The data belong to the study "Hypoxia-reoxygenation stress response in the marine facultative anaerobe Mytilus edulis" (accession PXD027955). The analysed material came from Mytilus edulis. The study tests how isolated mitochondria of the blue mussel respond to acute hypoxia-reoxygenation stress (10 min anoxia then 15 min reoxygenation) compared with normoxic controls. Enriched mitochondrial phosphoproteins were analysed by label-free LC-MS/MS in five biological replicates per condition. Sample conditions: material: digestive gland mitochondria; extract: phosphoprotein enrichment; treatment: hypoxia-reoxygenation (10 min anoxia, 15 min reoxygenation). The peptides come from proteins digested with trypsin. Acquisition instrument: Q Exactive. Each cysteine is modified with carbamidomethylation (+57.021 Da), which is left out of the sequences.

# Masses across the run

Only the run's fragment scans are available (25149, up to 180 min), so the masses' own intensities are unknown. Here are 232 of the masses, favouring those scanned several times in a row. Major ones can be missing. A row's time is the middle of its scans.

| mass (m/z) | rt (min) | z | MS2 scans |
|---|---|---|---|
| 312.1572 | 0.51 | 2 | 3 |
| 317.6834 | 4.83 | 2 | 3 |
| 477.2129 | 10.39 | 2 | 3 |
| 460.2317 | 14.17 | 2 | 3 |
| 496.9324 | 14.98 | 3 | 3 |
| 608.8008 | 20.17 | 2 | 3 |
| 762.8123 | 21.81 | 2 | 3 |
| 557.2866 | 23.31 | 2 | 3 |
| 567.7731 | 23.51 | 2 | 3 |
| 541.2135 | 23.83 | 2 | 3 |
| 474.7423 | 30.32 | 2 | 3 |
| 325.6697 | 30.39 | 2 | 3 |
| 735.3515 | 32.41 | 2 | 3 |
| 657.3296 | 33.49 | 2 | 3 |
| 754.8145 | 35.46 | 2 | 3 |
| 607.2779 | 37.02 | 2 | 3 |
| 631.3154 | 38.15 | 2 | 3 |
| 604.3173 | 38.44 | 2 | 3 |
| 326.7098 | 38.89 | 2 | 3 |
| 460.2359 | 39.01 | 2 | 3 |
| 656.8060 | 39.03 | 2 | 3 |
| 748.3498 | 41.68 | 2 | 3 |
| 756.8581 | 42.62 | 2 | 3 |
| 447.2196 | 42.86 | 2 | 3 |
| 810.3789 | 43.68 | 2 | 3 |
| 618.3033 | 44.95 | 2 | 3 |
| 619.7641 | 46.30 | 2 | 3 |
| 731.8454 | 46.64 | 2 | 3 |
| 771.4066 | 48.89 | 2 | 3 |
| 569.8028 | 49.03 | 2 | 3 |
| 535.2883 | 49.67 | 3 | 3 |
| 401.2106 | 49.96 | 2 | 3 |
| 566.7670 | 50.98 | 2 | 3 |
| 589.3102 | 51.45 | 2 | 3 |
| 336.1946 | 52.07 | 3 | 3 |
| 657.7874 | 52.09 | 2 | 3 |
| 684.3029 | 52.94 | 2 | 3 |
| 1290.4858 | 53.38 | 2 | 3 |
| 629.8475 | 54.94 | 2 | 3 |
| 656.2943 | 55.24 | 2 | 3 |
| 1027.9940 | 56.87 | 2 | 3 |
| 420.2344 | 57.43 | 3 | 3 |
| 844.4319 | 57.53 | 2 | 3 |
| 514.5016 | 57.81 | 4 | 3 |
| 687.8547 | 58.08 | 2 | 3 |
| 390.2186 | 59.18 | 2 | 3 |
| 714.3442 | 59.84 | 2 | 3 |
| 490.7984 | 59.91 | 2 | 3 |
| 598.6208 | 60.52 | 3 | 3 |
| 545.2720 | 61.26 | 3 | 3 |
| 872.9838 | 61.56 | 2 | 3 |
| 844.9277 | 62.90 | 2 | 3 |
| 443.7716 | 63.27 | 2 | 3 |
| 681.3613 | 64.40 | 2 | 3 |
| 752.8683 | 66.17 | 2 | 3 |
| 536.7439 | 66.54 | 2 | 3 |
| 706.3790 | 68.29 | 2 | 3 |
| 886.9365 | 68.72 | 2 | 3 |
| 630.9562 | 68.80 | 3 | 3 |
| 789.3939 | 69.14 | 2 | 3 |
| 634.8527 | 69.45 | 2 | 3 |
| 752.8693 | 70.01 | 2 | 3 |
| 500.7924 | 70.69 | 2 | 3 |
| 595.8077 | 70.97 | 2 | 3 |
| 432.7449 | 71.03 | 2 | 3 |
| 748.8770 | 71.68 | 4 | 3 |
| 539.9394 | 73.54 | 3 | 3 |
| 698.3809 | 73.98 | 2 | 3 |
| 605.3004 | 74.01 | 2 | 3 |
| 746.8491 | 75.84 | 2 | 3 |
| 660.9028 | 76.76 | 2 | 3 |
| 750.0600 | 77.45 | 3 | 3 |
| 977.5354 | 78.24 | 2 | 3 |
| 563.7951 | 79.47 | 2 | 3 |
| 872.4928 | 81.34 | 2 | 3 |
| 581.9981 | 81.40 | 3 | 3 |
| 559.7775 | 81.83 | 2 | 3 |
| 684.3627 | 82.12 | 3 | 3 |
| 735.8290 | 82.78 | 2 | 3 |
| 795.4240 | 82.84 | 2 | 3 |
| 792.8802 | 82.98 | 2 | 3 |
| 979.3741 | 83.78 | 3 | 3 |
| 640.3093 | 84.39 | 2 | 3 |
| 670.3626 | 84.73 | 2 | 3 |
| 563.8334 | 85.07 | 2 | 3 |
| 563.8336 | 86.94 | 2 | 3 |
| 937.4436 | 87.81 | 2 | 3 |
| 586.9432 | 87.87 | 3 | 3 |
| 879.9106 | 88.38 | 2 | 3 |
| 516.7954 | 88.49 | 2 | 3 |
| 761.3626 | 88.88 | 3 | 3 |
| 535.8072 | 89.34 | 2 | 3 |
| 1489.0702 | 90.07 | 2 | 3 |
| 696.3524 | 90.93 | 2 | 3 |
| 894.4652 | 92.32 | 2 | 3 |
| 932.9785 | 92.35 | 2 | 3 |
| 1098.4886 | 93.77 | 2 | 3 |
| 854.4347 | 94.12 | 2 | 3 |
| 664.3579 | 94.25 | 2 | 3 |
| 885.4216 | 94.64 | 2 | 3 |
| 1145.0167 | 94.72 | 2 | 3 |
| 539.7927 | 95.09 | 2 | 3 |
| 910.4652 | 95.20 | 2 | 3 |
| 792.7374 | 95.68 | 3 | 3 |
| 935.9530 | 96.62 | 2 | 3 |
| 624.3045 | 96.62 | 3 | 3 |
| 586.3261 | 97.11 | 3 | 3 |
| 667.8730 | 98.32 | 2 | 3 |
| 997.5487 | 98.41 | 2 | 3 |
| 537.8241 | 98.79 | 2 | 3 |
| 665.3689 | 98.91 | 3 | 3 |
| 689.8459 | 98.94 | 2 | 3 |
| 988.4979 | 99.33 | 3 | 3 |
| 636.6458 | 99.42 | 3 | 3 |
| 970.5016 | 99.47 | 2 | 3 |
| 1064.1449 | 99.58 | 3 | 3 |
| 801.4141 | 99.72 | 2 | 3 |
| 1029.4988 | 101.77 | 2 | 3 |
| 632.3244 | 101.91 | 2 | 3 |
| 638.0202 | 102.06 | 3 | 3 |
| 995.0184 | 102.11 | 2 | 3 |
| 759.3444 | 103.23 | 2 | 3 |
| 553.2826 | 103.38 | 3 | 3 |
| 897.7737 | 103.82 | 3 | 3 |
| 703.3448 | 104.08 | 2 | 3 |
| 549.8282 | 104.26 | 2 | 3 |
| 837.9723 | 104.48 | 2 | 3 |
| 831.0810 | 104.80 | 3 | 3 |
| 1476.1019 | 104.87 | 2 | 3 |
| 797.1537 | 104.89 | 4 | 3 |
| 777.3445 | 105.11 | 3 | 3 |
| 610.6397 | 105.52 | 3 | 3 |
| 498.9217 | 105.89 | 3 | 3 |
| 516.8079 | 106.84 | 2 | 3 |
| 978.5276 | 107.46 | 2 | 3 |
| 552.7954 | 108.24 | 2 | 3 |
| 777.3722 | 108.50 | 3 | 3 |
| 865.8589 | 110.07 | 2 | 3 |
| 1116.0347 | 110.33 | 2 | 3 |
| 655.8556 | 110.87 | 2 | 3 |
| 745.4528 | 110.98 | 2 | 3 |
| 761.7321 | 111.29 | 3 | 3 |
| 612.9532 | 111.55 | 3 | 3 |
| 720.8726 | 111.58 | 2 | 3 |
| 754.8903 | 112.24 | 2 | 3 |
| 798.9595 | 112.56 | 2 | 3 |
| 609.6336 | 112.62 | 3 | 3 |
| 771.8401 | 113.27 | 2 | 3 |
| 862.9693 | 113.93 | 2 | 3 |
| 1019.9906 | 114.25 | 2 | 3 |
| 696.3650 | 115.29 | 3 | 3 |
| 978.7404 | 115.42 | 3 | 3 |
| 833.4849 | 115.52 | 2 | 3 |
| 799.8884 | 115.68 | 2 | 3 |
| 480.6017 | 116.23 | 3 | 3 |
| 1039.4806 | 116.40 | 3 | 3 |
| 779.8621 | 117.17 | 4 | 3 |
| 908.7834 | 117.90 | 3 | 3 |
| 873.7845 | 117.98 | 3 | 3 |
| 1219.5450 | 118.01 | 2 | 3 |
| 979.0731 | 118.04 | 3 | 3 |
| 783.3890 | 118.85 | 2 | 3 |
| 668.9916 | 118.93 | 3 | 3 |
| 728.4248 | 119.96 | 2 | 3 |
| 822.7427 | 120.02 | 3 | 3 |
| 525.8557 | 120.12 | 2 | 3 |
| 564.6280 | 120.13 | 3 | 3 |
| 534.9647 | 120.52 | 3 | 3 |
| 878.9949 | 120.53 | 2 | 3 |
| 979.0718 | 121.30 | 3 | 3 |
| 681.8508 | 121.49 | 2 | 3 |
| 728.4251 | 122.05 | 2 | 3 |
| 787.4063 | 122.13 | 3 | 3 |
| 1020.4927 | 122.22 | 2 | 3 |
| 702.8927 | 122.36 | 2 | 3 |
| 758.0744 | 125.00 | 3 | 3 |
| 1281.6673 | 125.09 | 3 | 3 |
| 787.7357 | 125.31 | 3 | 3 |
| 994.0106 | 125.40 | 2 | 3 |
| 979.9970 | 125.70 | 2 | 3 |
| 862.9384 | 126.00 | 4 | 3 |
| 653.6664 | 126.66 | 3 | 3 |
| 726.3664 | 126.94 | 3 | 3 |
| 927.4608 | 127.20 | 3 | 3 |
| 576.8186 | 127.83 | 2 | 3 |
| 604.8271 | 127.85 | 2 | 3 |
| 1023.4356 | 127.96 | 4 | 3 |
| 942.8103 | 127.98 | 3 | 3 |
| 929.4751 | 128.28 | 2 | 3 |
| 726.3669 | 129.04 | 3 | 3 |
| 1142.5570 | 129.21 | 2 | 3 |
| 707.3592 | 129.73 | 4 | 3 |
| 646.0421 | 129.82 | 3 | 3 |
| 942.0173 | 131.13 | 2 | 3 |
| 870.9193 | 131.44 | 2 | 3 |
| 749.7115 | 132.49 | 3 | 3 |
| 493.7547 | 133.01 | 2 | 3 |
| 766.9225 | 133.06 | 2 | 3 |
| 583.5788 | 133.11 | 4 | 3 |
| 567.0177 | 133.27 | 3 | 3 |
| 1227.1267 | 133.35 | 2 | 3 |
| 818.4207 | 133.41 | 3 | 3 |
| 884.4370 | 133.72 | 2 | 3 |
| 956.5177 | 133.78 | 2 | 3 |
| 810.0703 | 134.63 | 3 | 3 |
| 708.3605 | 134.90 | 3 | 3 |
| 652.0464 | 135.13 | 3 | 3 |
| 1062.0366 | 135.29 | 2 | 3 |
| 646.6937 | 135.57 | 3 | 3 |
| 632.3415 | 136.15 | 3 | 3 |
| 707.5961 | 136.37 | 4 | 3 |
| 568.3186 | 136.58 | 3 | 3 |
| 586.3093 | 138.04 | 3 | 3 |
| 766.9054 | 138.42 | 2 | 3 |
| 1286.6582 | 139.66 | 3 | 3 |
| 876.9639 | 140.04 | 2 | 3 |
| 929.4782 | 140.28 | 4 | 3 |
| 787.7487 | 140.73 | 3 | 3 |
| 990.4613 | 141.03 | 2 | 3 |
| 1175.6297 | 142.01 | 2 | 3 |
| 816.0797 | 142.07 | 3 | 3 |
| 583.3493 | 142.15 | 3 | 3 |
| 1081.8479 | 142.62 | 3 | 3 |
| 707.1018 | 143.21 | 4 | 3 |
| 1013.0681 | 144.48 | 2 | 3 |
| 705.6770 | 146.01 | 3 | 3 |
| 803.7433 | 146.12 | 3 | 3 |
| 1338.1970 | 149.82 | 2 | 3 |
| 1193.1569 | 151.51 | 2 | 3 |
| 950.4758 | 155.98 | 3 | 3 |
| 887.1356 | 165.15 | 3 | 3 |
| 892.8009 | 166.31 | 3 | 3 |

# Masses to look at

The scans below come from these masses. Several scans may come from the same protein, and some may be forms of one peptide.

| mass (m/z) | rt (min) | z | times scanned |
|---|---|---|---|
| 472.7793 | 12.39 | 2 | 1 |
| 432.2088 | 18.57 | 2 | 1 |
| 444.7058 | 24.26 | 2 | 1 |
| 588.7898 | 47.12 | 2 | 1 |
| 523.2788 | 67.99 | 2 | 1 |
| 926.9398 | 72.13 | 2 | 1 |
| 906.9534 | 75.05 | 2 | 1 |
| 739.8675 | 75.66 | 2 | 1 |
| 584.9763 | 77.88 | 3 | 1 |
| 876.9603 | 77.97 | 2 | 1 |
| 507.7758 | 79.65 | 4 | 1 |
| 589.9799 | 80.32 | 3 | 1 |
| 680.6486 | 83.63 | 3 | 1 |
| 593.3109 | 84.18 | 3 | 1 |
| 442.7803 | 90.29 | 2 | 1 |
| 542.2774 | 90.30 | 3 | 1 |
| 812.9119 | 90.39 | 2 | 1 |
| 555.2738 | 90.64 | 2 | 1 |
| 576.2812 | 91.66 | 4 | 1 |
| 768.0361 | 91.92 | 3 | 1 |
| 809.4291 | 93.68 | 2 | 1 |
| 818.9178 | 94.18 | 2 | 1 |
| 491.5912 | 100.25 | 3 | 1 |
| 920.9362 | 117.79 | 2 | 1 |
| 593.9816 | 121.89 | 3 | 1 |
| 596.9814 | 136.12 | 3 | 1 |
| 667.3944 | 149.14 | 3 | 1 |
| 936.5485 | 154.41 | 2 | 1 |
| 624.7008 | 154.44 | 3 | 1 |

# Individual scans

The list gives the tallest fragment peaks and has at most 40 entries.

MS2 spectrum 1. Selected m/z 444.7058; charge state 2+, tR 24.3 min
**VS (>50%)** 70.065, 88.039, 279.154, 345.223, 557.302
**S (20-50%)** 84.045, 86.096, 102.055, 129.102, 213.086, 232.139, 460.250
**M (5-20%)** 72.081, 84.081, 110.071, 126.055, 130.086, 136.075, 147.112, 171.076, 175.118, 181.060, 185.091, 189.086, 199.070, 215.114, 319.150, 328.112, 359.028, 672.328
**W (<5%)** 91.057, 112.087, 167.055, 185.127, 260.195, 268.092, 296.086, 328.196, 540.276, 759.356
Ions assigned: y1 = 175.118; y2 = 232.139; y3 = 345.223; y4 = 460.250; y5 = 557.302; y5 2+ = 279.154; y6 = 672.328; y7 = 759.356; y2-NH3 = 215.114; y3-NH3 = 328.196; y5-NH3 = 540.276; b2-H2O = 199.070; a1 = 102.055; a2 = 189.086; int DP-CO = 185.091; int DP = 213.086; int DPD = 328.112; imm P = 70.065; imm E-H2O = 84.045; imm L/I = 86.096; imm D = 88.039; imm R-NH3 = 112.087
Sequence: ESDPDLGR - 99%

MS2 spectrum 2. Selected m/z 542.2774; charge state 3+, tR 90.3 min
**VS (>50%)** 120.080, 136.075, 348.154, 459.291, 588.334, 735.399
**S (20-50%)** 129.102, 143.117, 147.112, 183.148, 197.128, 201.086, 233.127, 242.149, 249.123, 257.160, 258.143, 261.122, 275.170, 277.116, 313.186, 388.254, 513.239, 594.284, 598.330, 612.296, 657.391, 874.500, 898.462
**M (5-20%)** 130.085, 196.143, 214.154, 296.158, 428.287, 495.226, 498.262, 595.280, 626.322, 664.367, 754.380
Ions assigned: y1 = 147.112; y2 = 275.170; y3 = 388.254; y4 = 459.291; y5 = 588.334; y6 = 735.399; y7 = 898.462; y8 2+ = 498.262; b2 = 242.149; b3 = 313.186; y1-H2O = 129.102; y1-NH3 = 130.085; y2-H2O = 257.160; y2-NH3 = 258.143; b3-NH3 = 296.158; b6-H2O = 612.296; a2 = 214.154; int AE = 201.086; int PY-CO = 233.127; int FE-CO = 249.123; int PY = 261.122; int FE = 277.116; int SPY = 348.154; imm F = 120.080; imm Y = 136.075
Sequence: QLAETSPYFEALQK - 99%

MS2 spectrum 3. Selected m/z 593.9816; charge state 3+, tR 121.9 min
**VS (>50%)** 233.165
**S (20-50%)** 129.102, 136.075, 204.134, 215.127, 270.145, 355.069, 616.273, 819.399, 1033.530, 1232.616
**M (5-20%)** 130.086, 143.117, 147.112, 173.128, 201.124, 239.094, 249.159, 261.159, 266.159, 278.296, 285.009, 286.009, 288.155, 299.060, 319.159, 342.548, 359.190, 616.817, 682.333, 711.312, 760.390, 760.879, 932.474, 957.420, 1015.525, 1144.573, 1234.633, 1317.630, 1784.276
Ions assigned: y1 = 147.112; y2 = 204.134; y3 = 319.159; y6 = 682.333; y7 = 819.399; y8 = 932.474; y9 = 1033.530; y11 = 1232.616; y11 2+ = 616.817; y14 2+ = 760.390; b2 = 261.159; y1-H2O = 129.102; y1-NH3 = 130.086; y9-H2O = 1015.525; y10-NH3 = 1144.573; a2 = 233.165; int IS-CO = 173.128; int IS = 201.124; int ISS-H2O = 270.145; int ISS = 288.155; int SSIA = 359.190; imm Y = 136.075
Sequence: FISSIAQTIHSYLDGK - 99%

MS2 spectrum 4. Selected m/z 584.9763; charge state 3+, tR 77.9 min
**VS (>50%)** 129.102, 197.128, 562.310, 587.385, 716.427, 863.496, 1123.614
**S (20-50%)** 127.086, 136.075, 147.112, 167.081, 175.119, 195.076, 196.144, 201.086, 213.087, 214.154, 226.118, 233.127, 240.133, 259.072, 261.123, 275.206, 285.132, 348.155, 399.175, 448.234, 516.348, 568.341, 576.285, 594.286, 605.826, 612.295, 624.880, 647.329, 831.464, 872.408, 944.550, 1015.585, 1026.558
Against scan 2, this peptide measures about 128.10 Da heavier. The peaks in common include that scan's y1. Shifted by that mass: scan 2's y3 to 516.348 (y4 here), y4 to 587.385 (y5 here), y5 to 716.427 (y6 here), y6 to 863.496 (y7 here), y7 to 1026.558 (y8 here).
Ions assigned: y1 = 147.112; y2 = 275.206; y4 = 516.348; y5 = 587.385; y6 = 716.427; y7 = 863.496; y8 = 1026.558; y9 = 1123.614; y9 2+ = 562.310; y10 2+ = 605.826; y1-H2O = 129.102; b6-H2O = 612.295; b8-H2O = 872.408; a2 = 214.154; int AE = 201.086; int PY-CO = 233.127; int PY = 261.123; int SPY = 348.155; imm Y = 136.075
Sequence: QLAETSPYFEALQKK - 99%

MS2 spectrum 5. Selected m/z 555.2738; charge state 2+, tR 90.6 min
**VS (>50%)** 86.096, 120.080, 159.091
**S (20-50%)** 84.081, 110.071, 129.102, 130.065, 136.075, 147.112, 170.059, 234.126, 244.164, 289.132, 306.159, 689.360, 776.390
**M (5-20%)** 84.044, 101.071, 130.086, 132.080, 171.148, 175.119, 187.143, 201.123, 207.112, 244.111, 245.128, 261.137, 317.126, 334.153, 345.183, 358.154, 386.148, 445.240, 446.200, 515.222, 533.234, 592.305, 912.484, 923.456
Ions assigned: y1 = 147.112; y2 = 244.164; y4 = 445.240; y5 = 592.305; y6 = 689.360; y6 2+ = 345.183; y7 = 776.390; y8 = 923.456; b2 = 334.153; y1-H2O = 129.102; y1-NH3 = 130.086; a2 = 306.159; int PFSN = 446.200; imm K-NH3 = 84.081; imm F = 120.080; imm W = 159.091
Sequence: WFSPFSNPK - 99%

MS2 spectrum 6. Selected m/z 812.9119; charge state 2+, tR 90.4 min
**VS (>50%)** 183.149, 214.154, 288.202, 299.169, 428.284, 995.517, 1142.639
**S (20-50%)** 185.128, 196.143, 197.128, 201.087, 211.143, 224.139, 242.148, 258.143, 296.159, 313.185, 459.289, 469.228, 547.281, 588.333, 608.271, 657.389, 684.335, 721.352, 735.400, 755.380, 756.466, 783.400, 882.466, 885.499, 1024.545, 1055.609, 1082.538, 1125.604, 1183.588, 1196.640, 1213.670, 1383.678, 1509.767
The same neutral mass as scan 2, at another charge and at about the same time. Recurring here: scan 2's b2, b3, y4, y5 and y6.
Ions assigned: y4 = 459.289; y5 = 588.333; y6 = 735.400; y8 = 995.517; y9 = 1082.538; y10 = 1183.588; y12 = 1383.678; b2 = 242.148; b3 = 313.185; y2-NH3 = 258.143; b2-H2O = 224.139; b3-NH3 = 296.159; a2 = 214.154; int PYFEA = 608.271; int PYFEAL = 721.352
Sequence: QLAETSPYFEALQK - 99%

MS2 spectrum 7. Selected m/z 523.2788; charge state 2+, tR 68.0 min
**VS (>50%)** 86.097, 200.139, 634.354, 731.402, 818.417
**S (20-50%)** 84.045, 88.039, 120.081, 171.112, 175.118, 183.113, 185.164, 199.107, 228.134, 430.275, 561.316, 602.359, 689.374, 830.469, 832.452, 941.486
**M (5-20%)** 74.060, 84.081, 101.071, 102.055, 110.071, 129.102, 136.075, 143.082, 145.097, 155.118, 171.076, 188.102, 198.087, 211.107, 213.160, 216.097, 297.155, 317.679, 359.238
Ions assigned: y1 = 175.118; y3 = 359.238; y4 = 430.275; y5 = 561.316; y6 = 689.374; y7 = 818.417; b2 = 228.134; b2-NH3 = 211.107; a2 = 200.139; imm E-H2O = 84.045; imm L/I = 86.097; imm Q = 101.071; imm E = 102.055
Sequence: NLEQMALAR - 99%

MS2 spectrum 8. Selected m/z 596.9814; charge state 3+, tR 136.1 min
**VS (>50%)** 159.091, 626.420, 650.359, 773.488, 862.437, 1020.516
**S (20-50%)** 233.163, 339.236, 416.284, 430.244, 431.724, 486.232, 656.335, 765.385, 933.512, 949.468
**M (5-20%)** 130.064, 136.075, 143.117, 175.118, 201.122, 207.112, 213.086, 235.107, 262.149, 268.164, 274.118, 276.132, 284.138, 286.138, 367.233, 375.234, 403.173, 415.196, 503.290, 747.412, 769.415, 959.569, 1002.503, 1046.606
Ions assigned: y1 = 175.118; y2 = 262.149; y3 = 375.234; y4 = 503.290; y5 = 650.359; y6 = 765.385; y7 = 862.437; y7 2+ = 431.724; y8 = 949.468; y9 = 1020.516; b3 = 286.138; b6 = 656.335; b7 = 769.415; y9-H2O = 1002.503; a2 = 143.117; int IS = 201.122; int PD = 213.086; int FQ = 276.132; int DLW = 415.196; int ADLW = 486.232; imm W = 159.091
Sequence: VADLWAIASPDFQISR - 99%
Looks chimeric with: FSWFPIGVLK [z=2] - b2 = 235.107; y4 = 416.284; y6 = 626.420; y7 = 773.488; y8 = 959.569

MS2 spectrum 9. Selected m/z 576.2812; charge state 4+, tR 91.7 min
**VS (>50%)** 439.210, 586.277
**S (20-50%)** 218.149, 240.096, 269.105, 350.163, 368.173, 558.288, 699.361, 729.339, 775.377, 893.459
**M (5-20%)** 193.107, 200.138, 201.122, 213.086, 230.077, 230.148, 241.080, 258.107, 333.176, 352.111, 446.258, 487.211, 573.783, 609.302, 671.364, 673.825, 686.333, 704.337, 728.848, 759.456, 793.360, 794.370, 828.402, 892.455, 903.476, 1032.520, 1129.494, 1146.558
Ions assigned: y2 = 218.149; y3 = 333.176; y4 = 446.258; y6 = 704.337; y7 = 775.377; y8 = 903.476; y9 = 1032.520; y10 = 1146.558; y10 2+ = 573.783; y11 2+ = 609.302; y12 2+ = 673.825; b2 = 269.105; b3 = 368.173; b4 = 439.210; b5 = 586.277; b6 = 699.361; b7 = 828.402; y2-H2O = 200.138; y2-NH3 = 201.122; y6-H2O = 686.333; y13-H2O 2+ = 728.848; y13-NH3 2+ = 729.339; y14-H2O 2+ = 793.360; b3-H2O = 350.163; a6 = 671.364; int EQ-H2O = 240.096; int EQ = 258.107
Sequence: HMVAFIEQEANEKAEEIDAK - 99%

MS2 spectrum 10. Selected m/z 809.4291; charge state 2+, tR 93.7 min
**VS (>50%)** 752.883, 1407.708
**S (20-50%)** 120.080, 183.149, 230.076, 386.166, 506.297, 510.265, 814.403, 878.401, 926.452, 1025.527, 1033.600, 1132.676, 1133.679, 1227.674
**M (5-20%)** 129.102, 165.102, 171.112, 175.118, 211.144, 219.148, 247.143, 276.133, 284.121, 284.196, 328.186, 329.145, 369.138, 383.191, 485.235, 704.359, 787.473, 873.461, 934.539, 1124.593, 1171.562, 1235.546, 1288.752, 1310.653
Ions assigned: y1 = 175.118; y4 = 510.265; y8 = 926.452; y9 = 1025.527; y10 = 1124.593; y12 = 1310.653; y13 = 1407.708; y13 2+ = 704.359; y14 2+ = 752.883; b2 = 211.144; a2 = 183.149; int PGE = 284.121; int EVV = 328.186; int PGEV = 383.191
Sequence: LPPGEVVSLTDYATR - 99%

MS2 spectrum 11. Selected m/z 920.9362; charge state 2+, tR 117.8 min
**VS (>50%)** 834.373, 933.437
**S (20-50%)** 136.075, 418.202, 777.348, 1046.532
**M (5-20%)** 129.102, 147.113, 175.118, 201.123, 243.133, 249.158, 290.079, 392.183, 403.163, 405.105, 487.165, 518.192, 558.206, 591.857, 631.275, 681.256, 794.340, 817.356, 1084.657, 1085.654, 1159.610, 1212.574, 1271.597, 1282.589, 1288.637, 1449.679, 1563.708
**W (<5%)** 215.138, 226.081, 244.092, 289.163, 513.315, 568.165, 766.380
Ions assigned: nothing assigned
Sequence: unidentified

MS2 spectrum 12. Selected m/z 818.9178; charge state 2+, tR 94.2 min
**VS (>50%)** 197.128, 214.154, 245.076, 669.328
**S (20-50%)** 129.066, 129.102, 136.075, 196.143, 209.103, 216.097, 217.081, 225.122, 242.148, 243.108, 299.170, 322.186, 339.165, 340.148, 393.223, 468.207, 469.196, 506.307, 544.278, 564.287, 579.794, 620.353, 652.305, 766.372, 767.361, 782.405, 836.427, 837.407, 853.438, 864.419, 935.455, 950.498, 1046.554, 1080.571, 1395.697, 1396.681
Ions assigned: y6 = 669.328; y7 = 782.405; y8 = 853.438; y10 = 1080.571; y13 = 1395.697; b2 = 242.148; y2-H2O = 216.097; y2-NH3 = 217.081; y6-NH3 = 652.305; y8-NH3 = 836.427; b2-NH3 = 225.122; b3-H2O = 339.165; b3-NH3 = 340.148; b4-H2O = 468.207; b4-NH3 = 469.196; b7-H2O = 766.372; b7-NH3 = 767.361; b8-H2O = 837.407; b9-H2O = 950.498; b10-H2O 2+ = 544.278; b11-H2O 2+ = 579.794; a2 = 214.154; int HA = 209.103; int NQ = 243.108; int DE = 245.076; int ANL = 299.170; int AIH = 322.186; int AIHA = 393.223
Sequence: QIDEANLAIHALNQS - 90%

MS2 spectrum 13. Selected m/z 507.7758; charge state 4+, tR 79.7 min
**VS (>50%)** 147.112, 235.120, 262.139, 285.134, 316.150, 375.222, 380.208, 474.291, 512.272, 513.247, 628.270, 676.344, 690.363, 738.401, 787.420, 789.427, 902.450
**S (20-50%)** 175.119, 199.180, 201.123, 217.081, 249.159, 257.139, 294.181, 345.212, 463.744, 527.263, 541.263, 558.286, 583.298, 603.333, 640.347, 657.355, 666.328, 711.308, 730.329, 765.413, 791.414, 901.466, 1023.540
Ions assigned: y1 = 147.112; y6 = 676.344; y7 = 789.427; y8 2+ = 463.744; y9 = 1023.540; y9 2+ = 512.272; b5 = 558.286; b6 = 657.355; y2-NH3 = 201.123; b5-NH3 = 541.263
Sequence: VKDTNVISFPHLGIQCAK with an M+1 precursor - 90%

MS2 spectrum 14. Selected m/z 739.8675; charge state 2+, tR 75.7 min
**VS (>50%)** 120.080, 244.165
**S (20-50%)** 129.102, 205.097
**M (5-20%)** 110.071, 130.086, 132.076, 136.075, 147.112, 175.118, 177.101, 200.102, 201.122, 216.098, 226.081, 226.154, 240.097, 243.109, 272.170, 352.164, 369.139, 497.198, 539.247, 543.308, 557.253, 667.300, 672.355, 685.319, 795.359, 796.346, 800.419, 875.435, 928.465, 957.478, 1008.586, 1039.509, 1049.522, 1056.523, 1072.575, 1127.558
Ions assigned: y1 = 147.112; y2 = 244.165; y5 = 543.308; y6 = 672.355; y7 = 800.419; y8 = 928.465; y9 = 1056.523; y10 = 1127.558; b2 = 205.097; b3 = 352.164; b9 = 1049.522; y1-H2O = 129.102; y1-NH3 = 130.086; y2-H2O = 226.154; y9-NH3 = 1039.509; a2 = 177.101; int AQ = 200.102; imm F = 120.080
Sequence: FGFAQQQELADPK - 99%

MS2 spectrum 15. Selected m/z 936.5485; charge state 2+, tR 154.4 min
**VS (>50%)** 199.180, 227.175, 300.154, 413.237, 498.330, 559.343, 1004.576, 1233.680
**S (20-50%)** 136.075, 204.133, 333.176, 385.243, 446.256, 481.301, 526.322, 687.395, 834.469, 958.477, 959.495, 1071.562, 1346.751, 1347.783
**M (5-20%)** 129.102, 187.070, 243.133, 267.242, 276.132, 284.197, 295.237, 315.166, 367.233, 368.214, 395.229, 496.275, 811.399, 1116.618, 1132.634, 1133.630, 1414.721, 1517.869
Ions assigned: y2 = 204.133; y3 = 333.176; y4 = 446.256; y5 = 559.343; y6 = 687.395; y7 = 834.469; y9 = 1004.576; y10 = 1132.634; y11 = 1233.680; y12 = 1346.751; b2 = 227.175; b4 = 413.237; b5 = 526.322; y1-H2O = 129.102; y3-H2O = 315.166; b4-H2O = 395.229; a2 = 199.180; a4 = 385.243; a5 = 498.330; int EG = 187.070; int LE = 243.133; int FQ = 276.132; int GLI = 284.197; int LEG = 300.154; y10 isotope = 1133.630
Sequence: LLEGLITQGLFQLLEGK - 99%

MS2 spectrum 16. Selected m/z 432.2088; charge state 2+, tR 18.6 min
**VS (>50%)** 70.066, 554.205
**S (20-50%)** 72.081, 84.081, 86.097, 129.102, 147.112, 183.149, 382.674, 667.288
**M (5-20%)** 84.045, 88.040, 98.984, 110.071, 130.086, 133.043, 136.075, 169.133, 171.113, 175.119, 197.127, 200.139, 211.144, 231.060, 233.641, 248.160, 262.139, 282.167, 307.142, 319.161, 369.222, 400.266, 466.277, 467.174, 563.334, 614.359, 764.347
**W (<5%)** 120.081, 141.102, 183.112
Ions assigned: y1 = 147.112; y2 = 307.142; y3 = 467.174; y4 = 554.205; y5 = 667.288; y6 = 764.347; y6 2+ = 382.674; b2 = 197.127; y1-H2O = 129.102; y1-NH3 = 130.086; a2 = 169.133; int PL-CO = 183.149; int PL = 211.144; imm P = 70.066; imm V = 72.081; imm K-NH3 = 84.081; imm L/I = 86.097; imm C(cam) = 133.043
Sequence: VPLSCCK - 99%

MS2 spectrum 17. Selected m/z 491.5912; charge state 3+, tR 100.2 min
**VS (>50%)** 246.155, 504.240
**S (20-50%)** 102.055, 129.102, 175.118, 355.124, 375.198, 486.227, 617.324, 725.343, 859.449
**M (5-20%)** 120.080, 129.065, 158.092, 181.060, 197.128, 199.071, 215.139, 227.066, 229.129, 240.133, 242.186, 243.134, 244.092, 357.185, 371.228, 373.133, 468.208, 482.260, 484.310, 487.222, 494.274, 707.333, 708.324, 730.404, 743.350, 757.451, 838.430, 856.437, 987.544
Ions assigned: y1 = 175.118; y2 = 246.155; y3 = 375.198; y4 = 504.240; y5 = 617.324; y6 = 730.404; y7 = 859.449; y8 = 987.544; y8 2+ = 494.274; b3 = 373.133; b6 = 743.350; b7 = 856.437; y1-NH3 = 158.092; y2-NH3 = 229.129; y3-H2O = 357.185; y4-H2O = 486.227; b2-H2O = 227.066; b3-H2O = 355.124; b4-H2O = 468.208; b6-H2O = 725.343; b7-H2O = 838.430; a1 = 102.055; int EL-CO = 215.139; int LK = 242.186; int EL = 243.134; int DQ = 244.092; int LKE = 371.228; int LKEL = 484.310
Sequence: EDQLKELLEEAR - 99%

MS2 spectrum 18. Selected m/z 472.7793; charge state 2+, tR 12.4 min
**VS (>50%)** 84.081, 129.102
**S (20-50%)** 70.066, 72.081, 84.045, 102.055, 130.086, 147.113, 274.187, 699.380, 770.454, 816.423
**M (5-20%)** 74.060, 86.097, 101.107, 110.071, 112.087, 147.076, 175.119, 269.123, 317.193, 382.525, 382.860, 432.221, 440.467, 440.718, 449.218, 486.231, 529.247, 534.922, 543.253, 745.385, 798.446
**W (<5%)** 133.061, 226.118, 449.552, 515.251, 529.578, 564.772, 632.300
Ions assigned: y1 = 147.113; b4 = 432.221; b7 = 699.380; b8 = 798.446; y1-H2O = 129.102; y1-NH3 = 130.086; a2 = 147.076; a8 = 770.454; imm P = 70.066; imm V = 72.081; imm T = 74.060; imm K-NH3 = 84.081; imm L/I = 86.097; imm K = 101.107; imm R-NH3 = 112.087
Sequence: SSTRPLGVK - 90%

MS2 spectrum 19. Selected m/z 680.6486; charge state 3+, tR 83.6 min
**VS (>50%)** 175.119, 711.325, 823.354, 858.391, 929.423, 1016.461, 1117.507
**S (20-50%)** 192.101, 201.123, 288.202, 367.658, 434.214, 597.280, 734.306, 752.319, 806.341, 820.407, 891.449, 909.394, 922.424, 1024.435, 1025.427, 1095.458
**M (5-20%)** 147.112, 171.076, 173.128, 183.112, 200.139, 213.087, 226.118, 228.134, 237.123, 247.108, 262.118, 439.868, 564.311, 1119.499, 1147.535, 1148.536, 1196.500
Ions assigned: y1 = 175.119; y3 = 434.214; y4 = 597.280; y5 = 711.325; y6 = 858.391; y7 = 929.423; y8 = 1016.461; y9 = 1117.507; b7 = 752.319; b8 = 823.354; b9 = 922.424; b2-H2O = 226.118; b7-H2O = 734.306; b7-H2O 2+ = 367.658; int VT-CO = 173.128; int VT-H2O = 183.112; int VT = 201.123; int FN = 262.118
Sequence: KDYGSNSAVTSAFNYMQR with an M+1 precursor - 99%

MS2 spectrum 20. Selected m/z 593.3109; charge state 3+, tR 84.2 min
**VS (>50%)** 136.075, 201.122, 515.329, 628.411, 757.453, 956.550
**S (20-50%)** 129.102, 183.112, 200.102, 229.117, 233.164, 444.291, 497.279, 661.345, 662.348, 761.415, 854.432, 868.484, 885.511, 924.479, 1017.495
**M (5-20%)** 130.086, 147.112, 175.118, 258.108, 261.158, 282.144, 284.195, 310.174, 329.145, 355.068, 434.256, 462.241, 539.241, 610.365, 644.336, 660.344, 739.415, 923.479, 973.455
Ions assigned: y1 = 147.112; y5 = 497.279; y6 = 610.365; y8 = 854.432; y9 = 1017.495; b6 = 662.348; b7 = 761.415; b8 = 924.479; y1-H2O = 129.102; y1-NH3 = 130.086; b2-NH3 = 183.112; b6-H2O = 644.336; imm Y = 136.075
Sequence: KAIDFSVYDEIGHGVK - 90%
Looks chimeric with: EVAQELAGVIR [z=2] - y1 = 175.118; b2 = 229.117; y4 = 444.291; y5 = 515.329; y6 = 628.411; y7 = 757.453; y8 = 885.511; y9 = 956.550

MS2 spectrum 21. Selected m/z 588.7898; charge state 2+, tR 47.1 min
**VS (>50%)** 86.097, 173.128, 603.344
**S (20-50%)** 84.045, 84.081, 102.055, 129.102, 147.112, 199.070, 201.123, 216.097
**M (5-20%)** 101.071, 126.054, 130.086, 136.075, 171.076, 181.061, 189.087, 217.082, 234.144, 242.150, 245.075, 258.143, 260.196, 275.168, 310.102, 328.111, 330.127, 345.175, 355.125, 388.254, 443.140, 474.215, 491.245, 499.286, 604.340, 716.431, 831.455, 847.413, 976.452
Ions assigned: y1 = 147.112; y2 = 234.144; y4 = 491.245; y7 = 847.413; y8 = 976.452; b2 = 201.123; y1-H2O = 129.102; y1-NH3 = 130.086; y3-H2O = 345.175; y4-NH3 = 474.215; a2 = 173.128; imm E-H2O = 84.045; imm K-NH3 = 84.081; imm L/I = 86.097; imm Q = 101.071; imm E = 102.055
Sequence: SIENEIQESK - 99%

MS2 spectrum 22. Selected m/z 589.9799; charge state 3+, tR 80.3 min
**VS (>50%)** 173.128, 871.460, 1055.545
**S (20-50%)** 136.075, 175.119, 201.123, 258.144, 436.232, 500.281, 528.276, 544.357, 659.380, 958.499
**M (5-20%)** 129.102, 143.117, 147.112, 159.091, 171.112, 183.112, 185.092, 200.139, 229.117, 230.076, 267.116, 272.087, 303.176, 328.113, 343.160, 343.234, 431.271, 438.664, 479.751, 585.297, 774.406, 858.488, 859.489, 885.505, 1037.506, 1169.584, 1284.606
Ions assigned: y1 = 175.119; y2 = 303.176; y3 = 431.271; y4 = 544.357; y5 = 659.380; y6 = 774.406; y7 = 871.460; y7 2+ = 436.232; y8 = 958.499; y8 2+ = 479.751; y9 = 1055.545; y9 2+ = 528.276; y10 = 1169.584; y10 2+ = 585.297; y11 = 1284.606; b2 = 201.123; b3 = 258.144; b2-H2O = 183.112; a2 = 173.128; int LG-CO = 143.117; int LG = 171.112; int PS = 185.092; int LD = 229.117; int DN = 230.076; int PDD = 328.113; int LDN = 343.160
Sequence: SLGLLDNPSPDDIKQR - 99%

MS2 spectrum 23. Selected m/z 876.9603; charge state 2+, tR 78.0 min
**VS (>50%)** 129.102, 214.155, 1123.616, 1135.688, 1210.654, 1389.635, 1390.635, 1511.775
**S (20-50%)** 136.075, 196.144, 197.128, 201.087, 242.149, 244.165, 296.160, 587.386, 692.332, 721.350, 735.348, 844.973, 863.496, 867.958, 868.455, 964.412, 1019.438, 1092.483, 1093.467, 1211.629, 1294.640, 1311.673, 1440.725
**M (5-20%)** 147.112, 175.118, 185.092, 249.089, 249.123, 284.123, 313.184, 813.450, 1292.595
The same neutral mass as scan 4, at another charge and at about the same time. The peaks in common include that scan's y1, y5, y7 and y9.
Ions assigned: y1 = 147.112; y5 = 587.386; y7 = 863.496; y9 = 1123.616; y10 = 1210.654; y11 = 1311.673; y12 = 1440.725; y13 = 1511.775; b2 = 242.149; b3 = 313.184; y1-H2O = 129.102; b3-NH3 = 296.160; a2 = 214.155; prec-H2O 2+ = 867.958; prec-NH3 2+ = 868.455; int SP = 185.092; int AE = 201.087; int PYFEAL = 721.350; imm Y = 136.075
Sequence: QLAETSPYFEALQKK - 99%

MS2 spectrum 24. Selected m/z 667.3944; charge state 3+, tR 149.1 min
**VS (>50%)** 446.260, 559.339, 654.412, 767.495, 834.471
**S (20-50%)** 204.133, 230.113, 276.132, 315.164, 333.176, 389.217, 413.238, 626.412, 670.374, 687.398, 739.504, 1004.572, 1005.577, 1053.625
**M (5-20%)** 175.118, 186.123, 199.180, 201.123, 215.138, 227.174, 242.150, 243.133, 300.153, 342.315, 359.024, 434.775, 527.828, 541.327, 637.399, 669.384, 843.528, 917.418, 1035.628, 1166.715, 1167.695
Relative to scan 15, this peptide measures about 128.08 Da heavier. Shared peaks include that scan's y2, y3, y4, y5, y6, y7 and y9. Moved by the same mass: that scan's b4 to 541.327 (b5 here), b5 to 654.412 (b6 here).
Ions assigned: y2 = 204.133; y3 = 333.176; y4 = 446.260; y5 = 559.339; y6 = 687.398; y7 = 834.471; y9 = 1004.572; b5 = 541.327; b6 = 654.412; b7 = 767.495; b8 2+ = 434.775; b10 = 1053.625; b11 = 1166.715; y2-H2O = 186.123; y3-H2O = 315.164; y6-H2O = 669.384; y6-NH3 = 670.374; b10-H2O = 1035.628; a7 = 739.504; int LL-CO = 199.180; int IT = 215.138; int LL = 227.174; int TQ = 230.113; int QL = 242.150; int LE = 243.133; int FQ = 276.132; int LEG = 300.153; int LFQ = 389.217; int LLEG = 413.238; y9 isotope = 1005.577
Sequence: KLLEGLITQGLFQLLEGK - 99%

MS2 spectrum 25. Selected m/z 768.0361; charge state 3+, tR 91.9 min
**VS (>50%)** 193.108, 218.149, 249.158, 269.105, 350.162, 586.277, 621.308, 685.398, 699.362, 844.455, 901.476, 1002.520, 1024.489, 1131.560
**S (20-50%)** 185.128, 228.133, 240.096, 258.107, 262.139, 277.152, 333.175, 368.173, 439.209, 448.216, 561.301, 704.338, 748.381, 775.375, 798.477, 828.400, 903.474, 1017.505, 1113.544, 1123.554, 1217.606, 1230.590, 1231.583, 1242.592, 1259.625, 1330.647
Same neutral mass as scan 9, in a different charge state and at about the same time. Shared peaks include scan 9's b5, b6, b7, y2, y3, y6, y7 and y8.
Ions assigned: y2 = 218.149; y3 = 333.175; y6 = 704.338; y7 = 775.375; y8 = 903.474; y11 = 1217.606; y18 2+ = 1017.505; b2 = 269.105; b3 = 368.173; b4 = 439.209; b5 = 586.277; b6 = 699.362; b7 = 828.400; b3-H2O = 350.162
Sequence: HMVAFIEQEANEKAEEIDAK - 99%
Looks chimeric with: YLQETGPSVLWDK [z=2] - y2 = 262.139; b2 = 277.152; y3 = 448.216; y4 = 561.301; y7 = 844.455; y8 = 901.476; y9 = 1002.520; y10 = 1131.560; y11 = 1259.625

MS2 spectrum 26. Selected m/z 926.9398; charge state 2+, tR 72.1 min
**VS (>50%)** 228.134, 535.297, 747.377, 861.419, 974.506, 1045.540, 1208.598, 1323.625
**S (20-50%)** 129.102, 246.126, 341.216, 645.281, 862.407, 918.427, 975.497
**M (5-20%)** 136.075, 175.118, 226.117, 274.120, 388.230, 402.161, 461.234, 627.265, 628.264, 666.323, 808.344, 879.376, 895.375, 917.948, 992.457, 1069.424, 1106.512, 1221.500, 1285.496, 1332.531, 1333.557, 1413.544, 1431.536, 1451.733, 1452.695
Ions assigned: y1 = 175.118; y3 = 388.230; y4 = 535.297; y6 = 747.377; y7 = 861.419; y8 = 974.506; y9 = 1045.540; y10 = 1208.598; y11 = 1323.625; y12 = 1451.733; b4 = 402.161; b6 = 645.281; b7 = 808.344; b8 = 879.376; b9 = 992.457; b10 = 1106.512; b6-H2O = 627.265; b6-NH3 = 628.264; prec-H2O 2+ = 917.948; prec-NH3 2+ = 918.427; int IN = 228.134; imm Y = 136.075
Sequence: TGENKDYAINPDFVNR - 99%

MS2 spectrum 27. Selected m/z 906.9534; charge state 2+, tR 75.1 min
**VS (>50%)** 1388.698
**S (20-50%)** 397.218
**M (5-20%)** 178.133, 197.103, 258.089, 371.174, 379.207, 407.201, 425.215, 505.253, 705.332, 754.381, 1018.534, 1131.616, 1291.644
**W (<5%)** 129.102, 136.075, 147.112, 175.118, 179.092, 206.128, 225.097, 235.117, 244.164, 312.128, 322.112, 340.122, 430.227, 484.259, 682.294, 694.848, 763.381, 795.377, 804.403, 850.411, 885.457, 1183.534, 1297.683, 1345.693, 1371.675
Ions assigned: y1 = 175.118; y5 = 505.253; y7 = 705.332; y8 = 804.403; y10 = 1018.534; y11 = 1131.616; y12 = 1291.644; y13 = 1388.698; y13 2+ = 694.848; y14 2+ = 763.381; y16 2+ = 850.411; b4 = 425.215; b6 = 682.294; b7 = 795.377; y13-NH3 = 1371.675; y14-H2O 2+ = 754.381; b4-H2O = 407.201; a4 = 397.218; int SH-CO = 197.103; int SH = 225.097; int HP = 235.117; int PC = 258.089; int SSH = 312.128; int PCI = 371.174; int PCII = 484.259
Sequence: LSSHPCIITVAEMGAAR - 99%

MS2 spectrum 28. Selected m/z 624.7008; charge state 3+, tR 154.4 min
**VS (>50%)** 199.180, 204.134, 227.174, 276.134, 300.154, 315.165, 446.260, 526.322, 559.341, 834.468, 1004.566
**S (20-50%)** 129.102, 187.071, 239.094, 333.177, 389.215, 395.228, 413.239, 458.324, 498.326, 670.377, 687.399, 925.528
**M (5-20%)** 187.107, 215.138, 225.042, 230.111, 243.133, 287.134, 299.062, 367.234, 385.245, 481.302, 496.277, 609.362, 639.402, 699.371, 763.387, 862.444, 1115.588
Same neutral mass as scan 15, at another charge and at about the same time. Shared peaks include scan 15's b5, y2, y3, y4, y5, y6, y7 and y9.
Ions assigned: y2 = 204.134; y3 = 333.177; y4 = 446.260; y5 = 559.341; y6 = 687.399; y7 = 834.468; y9 = 1004.566; b2 = 227.174; b4 = 413.239; b5 = 526.322; b6 = 639.402; b9 = 925.528; y1-H2O = 129.102; y2-NH3 = 187.107; y3-H2O = 315.165; y6-NH3 = 670.377; y10-NH3 = 1115.588; b4-H2O = 395.228; a2 = 199.180; a4 = 385.245; a5 = 498.326; int EG = 187.071; int IT = 215.138; int TQ = 230.111; int LE = 243.133; int FQ = 276.134; int TQG = 287.134; int LEG = 300.154; int LFQ = 389.215
Sequence: LLEGLITQGLFQLLEGK - 99%

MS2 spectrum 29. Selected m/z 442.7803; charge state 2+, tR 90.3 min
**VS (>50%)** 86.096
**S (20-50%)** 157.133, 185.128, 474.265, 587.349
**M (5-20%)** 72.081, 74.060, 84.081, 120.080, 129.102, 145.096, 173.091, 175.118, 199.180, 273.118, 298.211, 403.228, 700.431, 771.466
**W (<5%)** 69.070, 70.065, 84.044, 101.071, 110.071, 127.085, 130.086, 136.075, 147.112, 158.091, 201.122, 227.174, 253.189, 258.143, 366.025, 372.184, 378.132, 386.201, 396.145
Ions assigned: y1 = 175.118; y3 = 403.228; y4 = 474.265; y5 = 587.349; y6 = 700.431; y7 = 771.466; b2 = 185.128; b3 = 298.211; y1-NH3 = 158.091; y2-NH3 = 273.118; y3-NH3 = 386.201; a2 = 157.133; int LL-CO = 199.180; int LL = 227.174; imm L/I = 86.096
Sequence: LALLALDR - 99%

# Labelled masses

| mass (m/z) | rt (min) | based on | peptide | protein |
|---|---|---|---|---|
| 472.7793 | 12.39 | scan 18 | SSTRPLGVK | ABI2 (A0A8S3TDQ9) |
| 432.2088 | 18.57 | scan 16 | VPLSCCK | Tetraspanin (A0A8S3RYR7) |
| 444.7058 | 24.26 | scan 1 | ESDPDLGR | TRAP1 (A0A8S3QNR0) |
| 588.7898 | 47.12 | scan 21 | SIENEIQESK | TRAP1 (A0A8S3QNR0) |
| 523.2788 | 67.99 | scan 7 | NLEQMALAR | Endonuclease (A0A8S3SQ46) |
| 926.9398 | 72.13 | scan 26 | TGENKDYAINPDFVNR | Endonuclease (A0A8S3SQ46) |
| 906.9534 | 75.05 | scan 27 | LSSHPCIITVAEMGAAR | TRAP1 (A0A8S3QNR0) |
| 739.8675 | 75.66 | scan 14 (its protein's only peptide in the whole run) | FGFAQQQELADPK | Ggt (A0A8S3UTV0) (rests on one peptide) |
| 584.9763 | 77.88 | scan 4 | QLAETSPYFEALQKK | TRAP1 (A0A8S3QNR0) |
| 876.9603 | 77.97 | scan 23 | QLAETSPYFEALQKK | TRAP1 (A0A8S3QNR0) |
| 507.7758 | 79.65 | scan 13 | VKDTNVISFPHLGIQCAK with an M+1 precursor | REL (A0A8S3PVQ6) |
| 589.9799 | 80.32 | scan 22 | SLGLLDNPSPDDIKQR | REL (A0A8S3PVQ6) |
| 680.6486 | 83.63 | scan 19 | KDYGSNSAVTSAFNYMQR with an M+1 precursor | Tetraspanin (A0A8S3RYR7) |
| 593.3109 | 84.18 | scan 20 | KAIDFSVYDEIGHGVK | ABI2 (A0A8S3TDQ9) |
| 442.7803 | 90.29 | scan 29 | LALLALDR | Armadillo repeat-containing protein 3 (A0A8S3UNT4) |
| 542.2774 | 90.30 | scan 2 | QLAETSPYFEALQK | TRAP1 (A0A8S3QNR0) |
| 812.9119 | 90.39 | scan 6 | QLAETSPYFEALQK | TRAP1 (A0A8S3QNR0) |
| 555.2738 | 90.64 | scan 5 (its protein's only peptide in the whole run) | WFSPFSNPK | Palmitoyltransferase (A0A8S3QHW2) (rests on one peptide) |
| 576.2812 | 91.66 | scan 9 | HMVAFIEQEANEKAEEIDAK | ATPeV1E (A0A8S3Q8I9) |
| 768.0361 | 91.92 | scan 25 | HMVAFIEQEANEKAEEIDAK | ATPeV1E (A0A8S3Q8I9) |
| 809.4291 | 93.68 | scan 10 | LPPGEVVSLTDYATR | TRAP1 (A0A8S3QNR0) |
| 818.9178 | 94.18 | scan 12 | QIDEANLAIHALNQS | REL (A0A8S3PVQ6) |
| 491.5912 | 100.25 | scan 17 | EDQLKELLEEAR | ATPeV1E (A0A8S3Q8I9) |
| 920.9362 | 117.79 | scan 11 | unassigned | - |
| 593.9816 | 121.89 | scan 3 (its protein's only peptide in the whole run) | FISSIAQTIHSYLDGK | Exocyst complex component 5 (A0A8S3V1N5) (rests on one peptide) |
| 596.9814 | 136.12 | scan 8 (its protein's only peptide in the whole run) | VADLWAIASPDFQISR | Transmembrane protein (A0A8S3TV84) (rests on one peptide) |
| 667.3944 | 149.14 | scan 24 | KLLEGLITQGLFQLLEGK | ATPeV1E (A0A8S3Q8I9) |
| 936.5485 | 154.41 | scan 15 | LLEGLITQGLFQLLEGK | ATPeV1E (A0A8S3Q8I9) |
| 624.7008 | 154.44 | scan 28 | LLEGLITQGLFQLLEGK | ATPeV1E (A0A8S3Q8I9) |

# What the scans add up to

- Scans 1, 2, 4, 6, 10, 21, 23 and 27: 6 peptides of TRAP1 (MEDL_12079, A0A8S3QNR0). These scans cover residues 495-509, 526-540, 569-578, 621-637 and 688-695 of its 733 residues.
- Scans 7 and 26: 2 peptides of Endonuclease (MEDL_34377, A0A8S3SQ46). These scans cover residues 1604-1619 and 1623-1631 of its 1722 residues.
- Scans 9, 15, 17, 24, 25 and 28: 4 peptides of ATPeV1E (MEDL_6893, A0A8S3Q8I9). These scans cover residues 14-33, 88-99 and 114-131 of its 179 residues.
- Scans 12, 13 and 22: 3 peptides of REL (MEDL_2397, A0A8S3PVQ6). These scans cover residues 177-194, 391-406 and 583-597 of its 597 residues.
- Scans 16 and 19: 2 peptides of Tetraspanin (MEDL_24028, A0A8S3RYR7). These scans cover residues 131-148 and 188-194 of its 293 residues.
- Scans 18 and 20: 2 peptides of ABI2 (MEDL_44648, A0A8S3TDQ9). These scans cover residues 117-125 and 143-158 of its 433 residues.